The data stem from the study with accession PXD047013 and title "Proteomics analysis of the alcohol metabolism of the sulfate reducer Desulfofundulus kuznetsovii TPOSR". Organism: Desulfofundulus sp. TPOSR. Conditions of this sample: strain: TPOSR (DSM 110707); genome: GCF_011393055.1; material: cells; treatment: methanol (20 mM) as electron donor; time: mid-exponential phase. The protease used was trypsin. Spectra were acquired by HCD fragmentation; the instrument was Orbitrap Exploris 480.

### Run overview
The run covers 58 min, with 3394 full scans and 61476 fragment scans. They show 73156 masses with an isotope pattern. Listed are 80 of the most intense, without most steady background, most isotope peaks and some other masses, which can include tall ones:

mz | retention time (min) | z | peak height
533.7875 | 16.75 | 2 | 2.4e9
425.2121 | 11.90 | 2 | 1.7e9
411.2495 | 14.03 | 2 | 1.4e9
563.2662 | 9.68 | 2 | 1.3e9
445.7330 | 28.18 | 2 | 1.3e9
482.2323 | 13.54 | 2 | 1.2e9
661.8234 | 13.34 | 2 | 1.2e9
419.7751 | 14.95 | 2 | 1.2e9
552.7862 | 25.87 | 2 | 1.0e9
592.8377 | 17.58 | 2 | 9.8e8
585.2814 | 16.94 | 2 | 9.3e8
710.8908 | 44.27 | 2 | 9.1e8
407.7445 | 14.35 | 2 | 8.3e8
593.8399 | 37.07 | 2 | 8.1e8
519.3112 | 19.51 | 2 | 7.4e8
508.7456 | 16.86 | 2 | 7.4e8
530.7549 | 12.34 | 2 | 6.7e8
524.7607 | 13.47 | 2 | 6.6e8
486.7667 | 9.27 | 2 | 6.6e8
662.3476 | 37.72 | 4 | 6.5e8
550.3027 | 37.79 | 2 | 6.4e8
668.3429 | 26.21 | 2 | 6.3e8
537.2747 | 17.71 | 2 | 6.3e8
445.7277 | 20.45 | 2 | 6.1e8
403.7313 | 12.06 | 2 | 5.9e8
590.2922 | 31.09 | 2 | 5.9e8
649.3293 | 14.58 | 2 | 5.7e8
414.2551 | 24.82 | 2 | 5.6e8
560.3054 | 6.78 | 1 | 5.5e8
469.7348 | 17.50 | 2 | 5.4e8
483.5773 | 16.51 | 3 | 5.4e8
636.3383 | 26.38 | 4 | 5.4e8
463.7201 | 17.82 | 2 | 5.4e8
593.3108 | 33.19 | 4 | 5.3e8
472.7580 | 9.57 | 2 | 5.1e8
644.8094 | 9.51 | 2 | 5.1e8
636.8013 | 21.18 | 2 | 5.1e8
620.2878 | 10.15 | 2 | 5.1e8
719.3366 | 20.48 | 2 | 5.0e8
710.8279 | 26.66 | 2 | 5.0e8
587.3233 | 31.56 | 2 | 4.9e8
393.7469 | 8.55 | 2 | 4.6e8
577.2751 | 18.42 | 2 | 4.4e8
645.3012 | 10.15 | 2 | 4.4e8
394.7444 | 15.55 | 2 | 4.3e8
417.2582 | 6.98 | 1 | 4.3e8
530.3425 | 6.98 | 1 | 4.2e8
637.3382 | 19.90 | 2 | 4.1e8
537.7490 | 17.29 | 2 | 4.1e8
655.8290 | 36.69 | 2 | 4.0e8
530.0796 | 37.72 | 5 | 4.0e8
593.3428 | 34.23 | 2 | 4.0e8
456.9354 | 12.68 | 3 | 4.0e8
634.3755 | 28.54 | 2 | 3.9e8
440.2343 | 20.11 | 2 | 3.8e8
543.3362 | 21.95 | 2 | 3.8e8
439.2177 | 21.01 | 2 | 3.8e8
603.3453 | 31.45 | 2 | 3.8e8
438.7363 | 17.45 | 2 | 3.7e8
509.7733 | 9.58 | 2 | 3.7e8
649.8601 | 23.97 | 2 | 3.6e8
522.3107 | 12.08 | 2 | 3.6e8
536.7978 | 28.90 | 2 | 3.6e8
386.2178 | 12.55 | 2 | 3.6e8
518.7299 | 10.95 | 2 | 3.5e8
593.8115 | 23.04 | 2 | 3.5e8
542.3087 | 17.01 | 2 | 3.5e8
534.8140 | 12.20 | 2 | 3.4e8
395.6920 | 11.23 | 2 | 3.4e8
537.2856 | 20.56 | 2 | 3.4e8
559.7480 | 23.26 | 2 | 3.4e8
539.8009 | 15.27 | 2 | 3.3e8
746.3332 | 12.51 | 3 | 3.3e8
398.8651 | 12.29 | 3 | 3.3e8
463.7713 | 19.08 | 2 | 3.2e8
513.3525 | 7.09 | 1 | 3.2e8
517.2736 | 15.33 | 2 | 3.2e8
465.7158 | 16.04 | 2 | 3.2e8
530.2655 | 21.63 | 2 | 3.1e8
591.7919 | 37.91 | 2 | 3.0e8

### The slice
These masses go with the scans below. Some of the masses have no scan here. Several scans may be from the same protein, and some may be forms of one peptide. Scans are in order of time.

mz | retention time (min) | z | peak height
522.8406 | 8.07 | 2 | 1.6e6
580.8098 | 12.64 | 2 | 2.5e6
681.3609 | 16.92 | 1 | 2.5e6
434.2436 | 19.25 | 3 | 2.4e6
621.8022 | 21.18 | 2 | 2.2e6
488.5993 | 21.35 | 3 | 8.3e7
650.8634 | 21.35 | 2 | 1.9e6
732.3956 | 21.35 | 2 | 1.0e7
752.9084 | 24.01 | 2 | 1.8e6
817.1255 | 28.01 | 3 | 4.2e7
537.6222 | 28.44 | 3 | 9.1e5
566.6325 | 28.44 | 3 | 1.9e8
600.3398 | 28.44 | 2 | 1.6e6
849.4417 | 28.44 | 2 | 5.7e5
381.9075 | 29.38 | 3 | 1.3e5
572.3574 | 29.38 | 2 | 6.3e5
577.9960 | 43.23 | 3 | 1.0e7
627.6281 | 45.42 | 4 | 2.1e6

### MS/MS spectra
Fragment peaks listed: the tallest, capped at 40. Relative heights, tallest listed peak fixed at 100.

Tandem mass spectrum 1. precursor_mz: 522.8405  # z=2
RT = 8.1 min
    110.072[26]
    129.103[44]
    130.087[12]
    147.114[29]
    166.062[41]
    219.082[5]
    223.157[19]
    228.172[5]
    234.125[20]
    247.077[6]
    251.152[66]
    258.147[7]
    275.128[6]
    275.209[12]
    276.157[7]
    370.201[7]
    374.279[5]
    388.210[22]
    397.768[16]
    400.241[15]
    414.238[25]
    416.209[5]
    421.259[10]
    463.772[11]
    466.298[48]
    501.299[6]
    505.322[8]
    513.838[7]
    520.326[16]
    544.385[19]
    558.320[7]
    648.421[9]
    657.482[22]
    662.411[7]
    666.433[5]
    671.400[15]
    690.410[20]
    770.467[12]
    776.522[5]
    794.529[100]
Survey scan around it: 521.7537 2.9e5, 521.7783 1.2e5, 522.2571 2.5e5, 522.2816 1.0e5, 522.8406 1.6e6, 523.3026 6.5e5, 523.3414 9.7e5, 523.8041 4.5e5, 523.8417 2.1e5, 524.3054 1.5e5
Proposed peptide: IHHIGIVKK (99%)
Fragment matches: 110.072 [imm(H)]; 129.103 [y1-H2O]; 130.087 [y1-NH3]; 147.114 [y1]; 223.157 [a2]; 228.172 [int. VK]; 251.152 [b2]; 275.128 [int. HH]; 275.209 [y2]; 370.201 [b3-H2O]; 374.279 [y3]; 388.210 [b3]; 397.768 [y7^2+]; 421.259 [int. HIGI]; 466.298 [y8^2+]; 501.299 [b4]; 513.838 [precursor-H2O^2+]; 544.385 [y5]; 558.320 [b5]; 671.400 [b6]; 770.467 [b7]; 794.529 [y7]

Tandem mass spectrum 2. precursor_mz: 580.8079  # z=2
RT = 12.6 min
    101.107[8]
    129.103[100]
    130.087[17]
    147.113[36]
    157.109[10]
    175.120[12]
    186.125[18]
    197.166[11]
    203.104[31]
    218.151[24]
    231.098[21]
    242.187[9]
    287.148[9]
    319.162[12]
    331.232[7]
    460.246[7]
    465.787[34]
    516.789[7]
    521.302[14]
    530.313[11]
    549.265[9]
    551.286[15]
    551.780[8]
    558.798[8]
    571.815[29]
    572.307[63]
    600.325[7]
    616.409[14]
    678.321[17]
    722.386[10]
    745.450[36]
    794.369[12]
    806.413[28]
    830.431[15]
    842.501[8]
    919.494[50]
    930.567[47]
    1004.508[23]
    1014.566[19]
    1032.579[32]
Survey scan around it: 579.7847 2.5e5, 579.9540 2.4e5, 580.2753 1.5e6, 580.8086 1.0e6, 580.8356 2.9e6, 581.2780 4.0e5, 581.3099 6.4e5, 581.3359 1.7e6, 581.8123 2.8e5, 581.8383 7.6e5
Proposed peptide: RPIPEEYTR (75%)
Fragment matches: 157.109 [y1-H2O]; 175.120 [y1]; 722.386 [b6]; 794.369 [y6]; 1004.508 [y8]

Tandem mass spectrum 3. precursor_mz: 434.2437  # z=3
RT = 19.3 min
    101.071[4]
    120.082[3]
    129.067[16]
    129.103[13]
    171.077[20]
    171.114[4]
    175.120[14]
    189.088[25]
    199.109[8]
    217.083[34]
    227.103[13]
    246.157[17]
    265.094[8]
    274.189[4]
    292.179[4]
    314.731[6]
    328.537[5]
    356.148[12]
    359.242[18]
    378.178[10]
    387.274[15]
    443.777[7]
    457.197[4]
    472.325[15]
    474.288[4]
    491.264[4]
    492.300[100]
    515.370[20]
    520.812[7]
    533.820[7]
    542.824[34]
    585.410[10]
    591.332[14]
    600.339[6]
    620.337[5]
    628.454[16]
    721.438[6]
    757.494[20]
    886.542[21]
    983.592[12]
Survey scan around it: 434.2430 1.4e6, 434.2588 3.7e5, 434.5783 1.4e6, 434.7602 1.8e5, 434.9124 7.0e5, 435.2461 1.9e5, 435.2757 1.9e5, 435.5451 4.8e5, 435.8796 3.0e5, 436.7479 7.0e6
Proposed peptide: TDTPEEIKLVR (99%)
Fragment matches: 171.114 [int. TP-CO]; 175.120 [y1]; 189.088 [a2]; 199.109 [int. TP]; 217.083 [b2]; 227.103 [int. PE]; 274.189 [y2]; 314.731 [y5^2+]; 328.537 [y8^3+]; 356.148 [int. PEE]; 387.274 [y3]; 443.777 [y7^2+]; 457.197 [int. TPEE]; 492.300 [y8^2+]; 515.370 [y4]; 533.820 [y9-H2O^2+]; 542.824 [y9^2+]; 591.332 [y10-H2O^2+]; 600.339 [y10^2+]; 628.454 [y5]; 757.494 [y6]; 886.542 [y7]; 983.592 [y8]

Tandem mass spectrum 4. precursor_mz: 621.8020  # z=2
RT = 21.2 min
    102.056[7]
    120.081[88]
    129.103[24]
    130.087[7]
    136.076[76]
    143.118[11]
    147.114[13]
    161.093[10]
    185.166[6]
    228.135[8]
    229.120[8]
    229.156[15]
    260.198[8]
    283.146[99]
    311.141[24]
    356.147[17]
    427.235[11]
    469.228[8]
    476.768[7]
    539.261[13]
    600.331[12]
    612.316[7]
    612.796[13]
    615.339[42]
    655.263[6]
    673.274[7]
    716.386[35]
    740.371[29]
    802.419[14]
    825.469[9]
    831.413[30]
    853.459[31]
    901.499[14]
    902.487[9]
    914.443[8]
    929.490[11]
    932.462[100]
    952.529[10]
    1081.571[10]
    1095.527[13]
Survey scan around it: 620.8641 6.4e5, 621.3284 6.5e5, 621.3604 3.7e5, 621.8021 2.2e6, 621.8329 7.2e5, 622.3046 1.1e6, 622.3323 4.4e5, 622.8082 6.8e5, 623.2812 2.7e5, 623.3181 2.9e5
Proposed peptide: FYTDTPEEIK (99%)
Fragment matches: 102.056 [imm(E)]; 120.081 [imm(F)]; 129.103 [y1-H2O]; 130.087 [y1-NH3]; 136.076 [imm(Y)]; 147.114 [y1]; 260.198 [y2]; 283.146 [a2]; 311.141 [b2]; 356.147 [int. PEE]; 539.261 [y9-H2O^2+]; 612.796 [precursor-H2O^2+]; 615.339 [y5]; 716.386 [y6]; 831.413 [y7]; 914.443 [y8-H2O]; 932.462 [y8]; 1095.527 [y9]

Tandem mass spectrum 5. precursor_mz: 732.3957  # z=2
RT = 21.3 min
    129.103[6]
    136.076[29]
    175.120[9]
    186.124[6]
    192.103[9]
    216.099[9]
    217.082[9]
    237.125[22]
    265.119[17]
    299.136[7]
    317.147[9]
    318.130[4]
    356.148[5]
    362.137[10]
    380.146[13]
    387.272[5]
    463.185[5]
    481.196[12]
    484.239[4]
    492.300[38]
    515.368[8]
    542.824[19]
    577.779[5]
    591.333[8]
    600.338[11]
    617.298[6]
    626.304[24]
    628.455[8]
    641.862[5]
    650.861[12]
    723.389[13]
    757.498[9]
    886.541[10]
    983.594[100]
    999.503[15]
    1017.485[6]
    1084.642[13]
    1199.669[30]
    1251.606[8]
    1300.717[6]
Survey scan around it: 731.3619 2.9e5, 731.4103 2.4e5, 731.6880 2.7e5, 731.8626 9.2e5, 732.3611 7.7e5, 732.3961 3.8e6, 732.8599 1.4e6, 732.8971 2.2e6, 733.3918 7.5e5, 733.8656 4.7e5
Compared with scan 3, this peptide measures about 163.07 Da heavier. Recurring here: that scan's y4, y5, y6, y7, y8, y8^2+, y9^2+ and y10^2+. Moved by the same mass: scan 3's b2 to 380.146 (b3 here).
Proposed peptide: YTDTPEEIKLVR (99%)
Fragment matches: 136.076 [imm(Y)]; 175.120 [y1]; 217.082 [int. TD]; 237.125 [a2]; 265.119 [b2]; 318.130 [int. TDT]; 356.148 [int. PEE]; 362.137 [b3-H2O]; 380.146 [b3]; 387.272 [y3]; 463.185 [b4-H2O]; 481.196 [b4]; 492.300 [y8^2+]; 515.368 [y4]; 542.824 [y9^2+]; 591.333 [y10-H2O^2+]; 600.338 [y10^2+]; 628.455 [y5]; 641.862 [y11-H2O^2+]; 650.861 [y11^2+]; 723.389 [precursor-H2O^2+]; 757.498 [y6]; 886.541 [y7]; 983.594 [y8]; 1084.642 [y9]; 1199.669 [y10]; 1300.717 [y11]

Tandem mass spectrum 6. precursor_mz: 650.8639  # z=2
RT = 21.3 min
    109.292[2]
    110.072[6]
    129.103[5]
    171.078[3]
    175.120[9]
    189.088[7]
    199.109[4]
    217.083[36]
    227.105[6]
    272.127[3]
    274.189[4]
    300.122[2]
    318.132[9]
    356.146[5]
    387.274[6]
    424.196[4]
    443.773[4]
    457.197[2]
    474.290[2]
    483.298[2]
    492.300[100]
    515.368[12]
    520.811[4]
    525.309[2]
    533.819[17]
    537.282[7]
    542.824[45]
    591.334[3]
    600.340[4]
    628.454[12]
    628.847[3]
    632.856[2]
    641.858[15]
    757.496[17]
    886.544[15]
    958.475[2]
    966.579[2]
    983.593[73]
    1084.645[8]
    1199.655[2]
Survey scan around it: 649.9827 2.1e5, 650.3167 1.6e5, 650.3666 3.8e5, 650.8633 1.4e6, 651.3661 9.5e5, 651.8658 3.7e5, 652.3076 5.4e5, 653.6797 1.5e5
The same neutral mass as scan 3, at another charge, but 2 min later. Shared peaks include scan 3's y5, y6, y7, y7^2+, y8, y8^2+, y9^2+ and y10^2+.
Proposed peptide: TDTPEEIKLVR (99%)
Fragment matches: 175.120 [y1]; 189.088 [a2]; 199.109 [int. TP]; 217.083 [b2]; 227.105 [int. PE]; 274.189 [y2]; 300.122 [b3-H2O]; 318.132 [b3]; 356.146 [int. PEE]; 387.274 [y3]; 443.773 [y7^2+]; 457.197 [int. TPEE]; 483.298 [y8-H2O^2+]; 492.300 [y8^2+]; 515.368 [y4]; 533.819 [y9-H2O^2+]; 542.824 [y9^2+]; 591.334 [y10-H2O^2+]; 600.340 [y10^2+]; 628.454 [y5]; 641.858 [precursor-H2O^2+]; 757.496 [y6]; 886.544 [y7]; 983.593 [y8]; 1084.645 [y9]

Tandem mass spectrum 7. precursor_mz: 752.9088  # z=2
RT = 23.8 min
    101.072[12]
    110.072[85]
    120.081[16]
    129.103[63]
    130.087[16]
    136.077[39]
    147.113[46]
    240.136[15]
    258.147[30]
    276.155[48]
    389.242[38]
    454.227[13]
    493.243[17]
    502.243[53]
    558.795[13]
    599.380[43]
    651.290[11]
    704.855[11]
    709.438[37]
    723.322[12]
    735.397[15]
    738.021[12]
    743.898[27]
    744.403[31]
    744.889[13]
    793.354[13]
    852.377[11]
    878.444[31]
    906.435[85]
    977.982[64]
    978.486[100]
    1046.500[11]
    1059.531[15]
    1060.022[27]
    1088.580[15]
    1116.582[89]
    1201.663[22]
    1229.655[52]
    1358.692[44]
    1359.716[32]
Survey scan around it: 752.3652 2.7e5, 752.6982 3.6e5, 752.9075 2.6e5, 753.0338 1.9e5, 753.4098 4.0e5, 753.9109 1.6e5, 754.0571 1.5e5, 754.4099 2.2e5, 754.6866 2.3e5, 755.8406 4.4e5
Proposed peptide: EYTRENLPLLEK (99%)
Fragment matches: 129.103 [y1-H2O]; 130.087 [y1-NH3]; 136.077 [imm(Y)]; 147.113 [y1]; 258.147 [y2-H2O]; 276.155 [y2]; 389.242 [y3]; 493.243 [b8-H2O^2+]; 502.243 [b8^2+]; 558.795 [b9^2+]; 599.380 [y5]; 743.898 [precursor-H2O^2+]; 744.403 [precursor-NH3^2+]; 793.354 [b6]; 878.444 [a7]; 906.435 [b7]; 1088.580 [a9]; 1116.582 [b9]; 1201.663 [a10]; 1229.655 [b10]; 1358.692 [b11]

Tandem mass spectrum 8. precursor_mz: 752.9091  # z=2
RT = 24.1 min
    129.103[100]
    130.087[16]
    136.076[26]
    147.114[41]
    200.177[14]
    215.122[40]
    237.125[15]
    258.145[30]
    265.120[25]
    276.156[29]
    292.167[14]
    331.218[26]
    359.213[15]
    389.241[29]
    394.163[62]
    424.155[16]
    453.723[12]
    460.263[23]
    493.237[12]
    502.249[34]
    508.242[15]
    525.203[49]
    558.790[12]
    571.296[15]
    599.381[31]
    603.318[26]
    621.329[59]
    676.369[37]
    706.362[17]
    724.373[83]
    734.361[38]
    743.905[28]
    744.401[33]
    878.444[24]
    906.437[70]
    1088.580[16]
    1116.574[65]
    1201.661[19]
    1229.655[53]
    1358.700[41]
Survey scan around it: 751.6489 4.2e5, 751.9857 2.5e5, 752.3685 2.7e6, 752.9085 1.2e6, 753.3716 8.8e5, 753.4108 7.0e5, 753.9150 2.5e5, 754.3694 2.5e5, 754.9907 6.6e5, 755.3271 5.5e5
The same precursor as scan 7 and at about the same time. Recurring here: that scan's b9, b9^2+, b10, b11, y1, y2, y3 and y5.
Proposed peptide: EYTRENLPLLEK (99%)
Fragment matches: 129.103 [y1-H2O]; 130.087 [y1-NH3]; 136.076 [imm(Y)]; 147.114 [y1]; 258.145 [y2-H2O]; 265.120 [a2]; 276.156 [y2]; 389.241 [y3]; 394.163 [b3]; 453.723 [b7^2+]; 502.249 [b8^2+]; 558.790 [b9^2+]; 599.381 [y5]; 743.905 [precursor-H2O^2+]; 744.401 [precursor-NH3^2+]; 878.444 [a7]; 906.437 [b7]; 1088.580 [a9]; 1116.574 [b9]; 1201.661 [a10]; 1229.655 [b10]; 1358.700 [b11]

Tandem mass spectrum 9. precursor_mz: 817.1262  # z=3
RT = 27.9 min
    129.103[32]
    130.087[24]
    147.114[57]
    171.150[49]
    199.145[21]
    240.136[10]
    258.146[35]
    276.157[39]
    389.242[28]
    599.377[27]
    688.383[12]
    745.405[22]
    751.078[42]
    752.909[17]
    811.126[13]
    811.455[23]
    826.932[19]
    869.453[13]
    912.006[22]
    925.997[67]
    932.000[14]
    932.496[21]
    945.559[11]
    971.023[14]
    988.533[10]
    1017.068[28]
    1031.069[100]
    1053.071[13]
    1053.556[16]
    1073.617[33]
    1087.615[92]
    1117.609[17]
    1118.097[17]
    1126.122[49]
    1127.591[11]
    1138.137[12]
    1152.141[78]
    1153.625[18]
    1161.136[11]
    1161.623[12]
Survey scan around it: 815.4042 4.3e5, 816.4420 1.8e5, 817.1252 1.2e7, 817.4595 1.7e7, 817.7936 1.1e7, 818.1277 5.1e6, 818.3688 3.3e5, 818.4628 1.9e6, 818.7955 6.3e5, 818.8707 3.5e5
Against scan 8, this peptide measures about 944.55 Da heavier. The peaks in common include that scan's y1, y2, y3 and y5. Shifted by that mass, divided by the ion's charge: scan 8's b7^2+ to 925.997 (b16^2+ here), b9^2+ to 1031.069 (b18^2+ here).
Proposed peptide: VVPGRPIPEEYTRENLPLLEK (90%)
Fragment matches: 129.103 [y1-H2O]; 130.087 [y1-NH3]; 147.114 [y1]; 171.150 [a2]; 199.145 [b2]; 258.146 [y2-H2O]; 276.157 [y2]; 389.242 [y3]; 599.377 [y5]; 688.383 [y11^2+]; 751.078 [y19^3+]; 752.909 [y12^2+]; 811.126 [precursor-H2O^3+]; 811.455 [precursor-NH3^3+]; 869.453 [b15^2+]; 925.997 [b16^2+]; 945.559 [b9]; 971.023 [y16^2+]; 1031.069 [b18^2+]; 1087.615 [b19^2+]; 1117.609 [y19-NH3^2+]; 1126.122 [y19^2+]; 1152.141 [b20^2+]

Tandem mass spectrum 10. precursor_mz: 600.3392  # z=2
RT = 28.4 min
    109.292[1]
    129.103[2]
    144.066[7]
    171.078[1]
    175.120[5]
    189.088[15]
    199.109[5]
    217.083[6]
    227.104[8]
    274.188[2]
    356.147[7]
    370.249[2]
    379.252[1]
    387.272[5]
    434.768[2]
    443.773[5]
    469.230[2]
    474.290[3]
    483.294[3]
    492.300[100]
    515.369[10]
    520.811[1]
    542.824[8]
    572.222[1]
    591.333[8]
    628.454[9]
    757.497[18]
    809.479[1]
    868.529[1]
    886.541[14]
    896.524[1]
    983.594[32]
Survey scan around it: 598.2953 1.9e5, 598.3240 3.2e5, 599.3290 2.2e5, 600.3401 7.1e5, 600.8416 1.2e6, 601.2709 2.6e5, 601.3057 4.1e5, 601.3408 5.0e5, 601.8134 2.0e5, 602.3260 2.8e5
Against scan 3, the neutral mass is about 101.05 Da lighter. Recurring here: scan 3's y4, y5, y6, y7, y7^2+, y8, y8^2+ and y9^2+.
Proposed peptide: DTPEEIKLVR (99%)
Fragment matches: 175.120 [y1]; 189.088 [a2]; 199.109 [int. TP]; 217.083 [b2]; 227.104 [int. PE]; 274.188 [y2]; 356.147 [int. PEE]; 370.249 [y3-NH3]; 379.252 [y6^2+]; 387.272 [y3]; 434.768 [y7-H2O^2+]; 443.773 [y7^2+]; 469.230 [int. PEEI]; 483.294 [y8-H2O^2+]; 492.300 [y8^2+]; 515.369 [y4]; 542.824 [y9^2+]; 572.222 [b5]; 591.333 [precursor-H2O^2+]; 628.454 [y5]; 757.497 [y6]; 868.529 [y7-H2O]; 886.541 [y7]; 983.594 [y8]

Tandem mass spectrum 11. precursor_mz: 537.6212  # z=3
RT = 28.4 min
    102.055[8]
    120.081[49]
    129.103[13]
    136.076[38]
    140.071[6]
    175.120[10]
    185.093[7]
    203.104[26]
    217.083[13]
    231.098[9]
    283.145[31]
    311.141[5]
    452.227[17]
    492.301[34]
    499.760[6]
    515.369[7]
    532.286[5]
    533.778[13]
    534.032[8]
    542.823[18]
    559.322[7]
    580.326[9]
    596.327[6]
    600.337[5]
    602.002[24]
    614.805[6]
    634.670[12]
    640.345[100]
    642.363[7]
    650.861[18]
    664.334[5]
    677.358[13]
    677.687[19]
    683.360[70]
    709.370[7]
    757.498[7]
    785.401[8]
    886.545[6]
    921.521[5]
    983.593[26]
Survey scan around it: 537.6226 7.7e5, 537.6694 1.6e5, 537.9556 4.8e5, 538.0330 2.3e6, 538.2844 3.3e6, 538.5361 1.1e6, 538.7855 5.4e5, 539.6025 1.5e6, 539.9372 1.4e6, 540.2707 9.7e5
Relative to scan 5, the neutral mass is about 147.06 Da heavier. Shared peaks include scan 5's y4, y6, y7, y8, y8^2+, y9^2+, y10^2+ and y11^2+.
Proposed peptide: FYTDTPEEIKLVR (99%)
Fragment matches: 102.055 [imm(E)]; 120.081 [imm(F)]; 136.076 [imm(Y)]; 175.120 [y1]; 283.145 [a2]; 311.141 [b2]; 492.301 [y8^2+]; 515.369 [y4]; 542.823 [y9^2+]; 600.337 [y10^2+]; 650.861 [y11^2+]; 757.498 [y6]; 886.545 [y7]; 983.593 [y8]

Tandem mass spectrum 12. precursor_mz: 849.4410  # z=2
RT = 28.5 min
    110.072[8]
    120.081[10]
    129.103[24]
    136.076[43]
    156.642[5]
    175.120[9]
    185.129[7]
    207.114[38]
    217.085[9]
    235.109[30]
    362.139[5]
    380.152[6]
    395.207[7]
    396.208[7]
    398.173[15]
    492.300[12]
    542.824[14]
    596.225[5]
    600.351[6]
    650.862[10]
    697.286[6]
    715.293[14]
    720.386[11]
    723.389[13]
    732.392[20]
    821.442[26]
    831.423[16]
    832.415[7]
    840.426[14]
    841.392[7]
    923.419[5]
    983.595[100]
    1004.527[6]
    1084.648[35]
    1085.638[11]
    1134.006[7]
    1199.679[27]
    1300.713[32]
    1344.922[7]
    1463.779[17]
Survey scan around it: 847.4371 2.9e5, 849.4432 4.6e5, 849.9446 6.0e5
Relative to scan 11, this peptide measures about 87.03 Da heavier. The two peak together, so the shorter may have broken off the longer in the ion source. Shared peaks include scan 11's y1, y8, y8^2+, y9^2+ and y11^2+. Shifted by that mass: that scan's b2 to 398.173 (b3 here).
Proposed peptide: SFYTDTPEEIKLVR (85%)
Fragment matches: 120.081 [imm(F)]; 136.076 [imm(Y)]; 175.120 [y1]; 207.114 [a2]; 217.085 [int. TD]; 235.109 [b2]; 398.173 [b3]; 492.300 [y8^2+]; 542.824 [y9^2+]; 650.862 [y11^2+]; 697.286 [b6-H2O]; 715.293 [b6]; 723.389 [y12-H2O^2+]; 732.392 [y12^2+]; 983.595 [y8]; 1084.648 [y9]; 1199.679 [y10]; 1300.713 [y11]; 1463.779 [y12]

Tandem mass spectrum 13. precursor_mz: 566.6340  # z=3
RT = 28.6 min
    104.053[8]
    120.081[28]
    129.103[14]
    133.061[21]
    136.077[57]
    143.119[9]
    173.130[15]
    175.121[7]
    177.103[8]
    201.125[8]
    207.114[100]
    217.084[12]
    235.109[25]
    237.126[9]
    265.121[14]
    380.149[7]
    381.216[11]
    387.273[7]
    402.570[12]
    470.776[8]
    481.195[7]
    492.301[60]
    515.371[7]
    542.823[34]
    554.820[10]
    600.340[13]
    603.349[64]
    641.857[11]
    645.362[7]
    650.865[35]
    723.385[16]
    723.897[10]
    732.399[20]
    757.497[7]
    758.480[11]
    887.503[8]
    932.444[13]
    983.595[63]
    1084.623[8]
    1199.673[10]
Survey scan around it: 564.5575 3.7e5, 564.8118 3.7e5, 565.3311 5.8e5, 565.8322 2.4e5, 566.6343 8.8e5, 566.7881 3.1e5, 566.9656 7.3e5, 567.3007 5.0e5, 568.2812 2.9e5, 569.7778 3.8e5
The same neutral mass as scan 12, at another charge and at about the same time. The peaks in common include that scan's b2, y1, y8, y8^2+, y9^2+, y10, y11^2+ and y12^2+.
Proposed peptide: SFYTDTPEEIKLVR (99%)
Fragment matches: 120.081 [imm(F)]; 136.077 [imm(Y)]; 175.121 [y1]; 207.114 [a2]; 217.084 [int. TD]; 235.109 [b2]; 237.126 [int. YT-CO]; 265.121 [int. YT]; 380.149 [int. YTD]; 387.273 [y3]; 481.195 [int. YTDT]; 492.301 [y8^2+]; 515.371 [y4]; 542.823 [y9^2+]; 600.340 [y10^2+]; 641.857 [y11-H2O^2+]; 650.865 [y11^2+]; 723.385 [y12-H2O^2+]; 732.399 [y12^2+]; 757.497 [y6]; 983.595 [y8]; 1199.673 [y10]

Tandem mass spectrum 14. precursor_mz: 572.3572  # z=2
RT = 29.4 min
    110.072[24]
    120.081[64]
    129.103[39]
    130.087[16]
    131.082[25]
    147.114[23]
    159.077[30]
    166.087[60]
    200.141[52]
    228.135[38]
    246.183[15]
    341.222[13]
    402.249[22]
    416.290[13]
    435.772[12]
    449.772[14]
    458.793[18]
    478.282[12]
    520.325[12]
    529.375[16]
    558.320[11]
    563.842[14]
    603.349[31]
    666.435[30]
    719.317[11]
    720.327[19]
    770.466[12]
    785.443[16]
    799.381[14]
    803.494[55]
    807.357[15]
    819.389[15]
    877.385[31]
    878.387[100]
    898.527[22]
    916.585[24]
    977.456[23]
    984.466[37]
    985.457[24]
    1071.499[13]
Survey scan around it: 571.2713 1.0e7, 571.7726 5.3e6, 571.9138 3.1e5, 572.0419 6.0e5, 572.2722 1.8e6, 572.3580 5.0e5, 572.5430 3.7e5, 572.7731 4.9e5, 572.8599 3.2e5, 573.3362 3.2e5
Proposed peptide: NLIHHIGIVK (99%)
Fragment matches: 110.072 [imm(H)]; 129.103 [y1-H2O]; 130.087 [y1-NH3]; 147.114 [y1]; 200.141 [a2]; 228.135 [b2]; 246.183 [y2]; 341.222 [b3]; 402.249 [y7^2+]; 416.290 [y4]; 449.772 [b8^2+]; 458.793 [y8^2+]; 478.282 [b4]; 529.375 [y5]; 563.842 [precursor-NH3^2+]; 666.435 [y6]; 785.443 [b7]; 803.494 [y7]; 898.527 [b8]; 916.585 [y8]

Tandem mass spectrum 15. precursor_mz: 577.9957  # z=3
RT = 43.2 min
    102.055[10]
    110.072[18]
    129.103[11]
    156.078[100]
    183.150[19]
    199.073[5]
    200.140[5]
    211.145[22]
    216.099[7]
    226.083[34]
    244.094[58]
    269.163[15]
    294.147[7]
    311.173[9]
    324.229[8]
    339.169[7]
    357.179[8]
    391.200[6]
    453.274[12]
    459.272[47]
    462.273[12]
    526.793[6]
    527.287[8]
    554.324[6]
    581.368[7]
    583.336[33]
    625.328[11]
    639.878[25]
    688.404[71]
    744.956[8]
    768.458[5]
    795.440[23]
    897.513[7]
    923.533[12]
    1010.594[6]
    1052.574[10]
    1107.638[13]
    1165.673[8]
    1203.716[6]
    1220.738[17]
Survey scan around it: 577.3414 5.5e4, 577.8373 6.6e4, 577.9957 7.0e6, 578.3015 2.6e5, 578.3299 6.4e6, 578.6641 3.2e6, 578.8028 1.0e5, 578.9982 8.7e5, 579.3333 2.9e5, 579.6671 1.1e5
Proposed peptide: ENLPLLEKGIENLIH (99%)
Fragment matches: 102.055 [a1]; 110.072 [imm(H)]; 156.078 [y1]; 183.150 [int. LP-CO]; 211.145 [int. LP]; 216.099 [a2]; 226.083 [b2-H2O]; 244.094 [b2]; 269.163 [y2]; 324.229 [int. LPL]; 339.169 [b3-H2O]; 357.179 [b3]; 453.274 [int. PLLE]; 459.272 [y12^3+]; 462.273 [y8^2+]; 526.793 [y9^2+]; 554.324 [b10^2+]; 581.368 [int. PLLEK]; 583.336 [y10^2+]; 625.328 [y5]; 639.878 [y11^2+]; 688.404 [y12^2+]; 795.440 [y7]; 923.533 [y8]; 1052.574 [y9]; 1107.638 [b10]; 1165.673 [y10]

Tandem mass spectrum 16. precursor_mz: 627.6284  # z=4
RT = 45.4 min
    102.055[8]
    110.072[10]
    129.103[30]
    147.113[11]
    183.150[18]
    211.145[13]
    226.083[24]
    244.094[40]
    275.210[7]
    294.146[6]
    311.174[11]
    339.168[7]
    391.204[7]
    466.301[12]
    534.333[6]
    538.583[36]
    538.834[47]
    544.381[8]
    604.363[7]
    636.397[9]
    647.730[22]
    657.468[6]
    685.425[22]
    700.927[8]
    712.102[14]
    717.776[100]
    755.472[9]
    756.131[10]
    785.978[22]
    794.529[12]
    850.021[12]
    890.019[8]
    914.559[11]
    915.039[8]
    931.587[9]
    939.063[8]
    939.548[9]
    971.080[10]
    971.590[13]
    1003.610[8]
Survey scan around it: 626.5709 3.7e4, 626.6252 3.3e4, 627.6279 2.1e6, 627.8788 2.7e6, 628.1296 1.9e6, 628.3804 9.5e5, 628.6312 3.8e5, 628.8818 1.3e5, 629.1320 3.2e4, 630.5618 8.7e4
Compared with scan 15, the neutral mass is about 775.52 Da heavier. Recurring here: that scan's b2. Moved by the same mass, divided by the ion's charge: that scan's y1 to 931.587 (y8 here), y8^2+ to 850.021 (y15^2+ here), y9^2+ to 914.559 (y16^2+ here), y10^2+ to 971.080 (y17^2+ here), y12^3+ to 717.776 (y19^3+ here).
Proposed peptide: ENLPLLEKGIENLIHHIGIVKK (99%)
Fragment matches: 102.055 [a1]; 110.072 [imm(H)]; 129.103 [y1-H2O]; 147.113 [y1]; 183.150 [int. LP-CO]; 211.145 [int. LP]; 226.083 [b2-H2O]; 244.094 [b2]; 275.210 [y2]; 339.168 [b3-H2O]; 466.301 [y8^2+]; 538.583 [y19^4+]; 538.834 [y19^4+ iso1]; 544.381 [y5]; 636.397 [y11^2+]; 647.730 [y17^3+]; 657.468 [y6]; 685.425 [y18^3+]; 700.927 [y12^2+]; 717.776 [y19^3+]; 755.472 [y20^3+]; 785.978 [y14^2+]; 794.529 [y7]; 850.021 [y15^2+]; 914.559 [y16^2+]; 931.587 [y8]; 971.080 [y17^2+]; 971.590 [y17^2+ iso1]

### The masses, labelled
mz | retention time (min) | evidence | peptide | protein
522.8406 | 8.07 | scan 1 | IHHIGIVKK | fhs
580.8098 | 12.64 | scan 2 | RPIPEEYTR (uncertain) | fhs, if the peptide is right
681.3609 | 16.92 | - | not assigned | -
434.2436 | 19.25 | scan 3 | TDTPEEIKLVR | fhs
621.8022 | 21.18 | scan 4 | FYTDTPEEIK | fhs
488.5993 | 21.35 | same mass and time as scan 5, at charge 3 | YTDTPEEIKLVR | fhs
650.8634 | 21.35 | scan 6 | TDTPEEIKLVR | fhs
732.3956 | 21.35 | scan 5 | YTDTPEEIKLVR | fhs
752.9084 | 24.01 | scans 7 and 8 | EYTRENLPLLEK | fhs
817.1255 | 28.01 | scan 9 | VVPGRPIPEEYTRENLPLLEK | fhs
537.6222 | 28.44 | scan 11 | FYTDTPEEIKLVR | fhs
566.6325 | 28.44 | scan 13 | SFYTDTPEEIKLVR | fhs
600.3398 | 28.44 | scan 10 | DTPEEIKLVR | fhs
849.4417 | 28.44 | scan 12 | SFYTDTPEEIKLVR | fhs
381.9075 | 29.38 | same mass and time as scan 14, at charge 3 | NLIHHIGIVK | fhs
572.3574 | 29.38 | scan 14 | NLIHHIGIVK | fhs
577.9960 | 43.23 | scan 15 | ENLPLLEKGIENLIH | fhs
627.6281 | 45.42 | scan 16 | ENLPLLEKGIENLIHHIGIVKK | fhs

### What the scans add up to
- Scans 1, 3, 4, 5, 6, 7, 8, 9, 10, 11, 12, 13, 14, 15 and 16: 12 peptides of Formate--tetrahydrofolate ligase (fhs, A0A1M6DXT7, Desulfofundulus thermosubterraneus). These scans cover residues 364-398 and 409-422 of its 586 residues. Scan 2 may belong here too.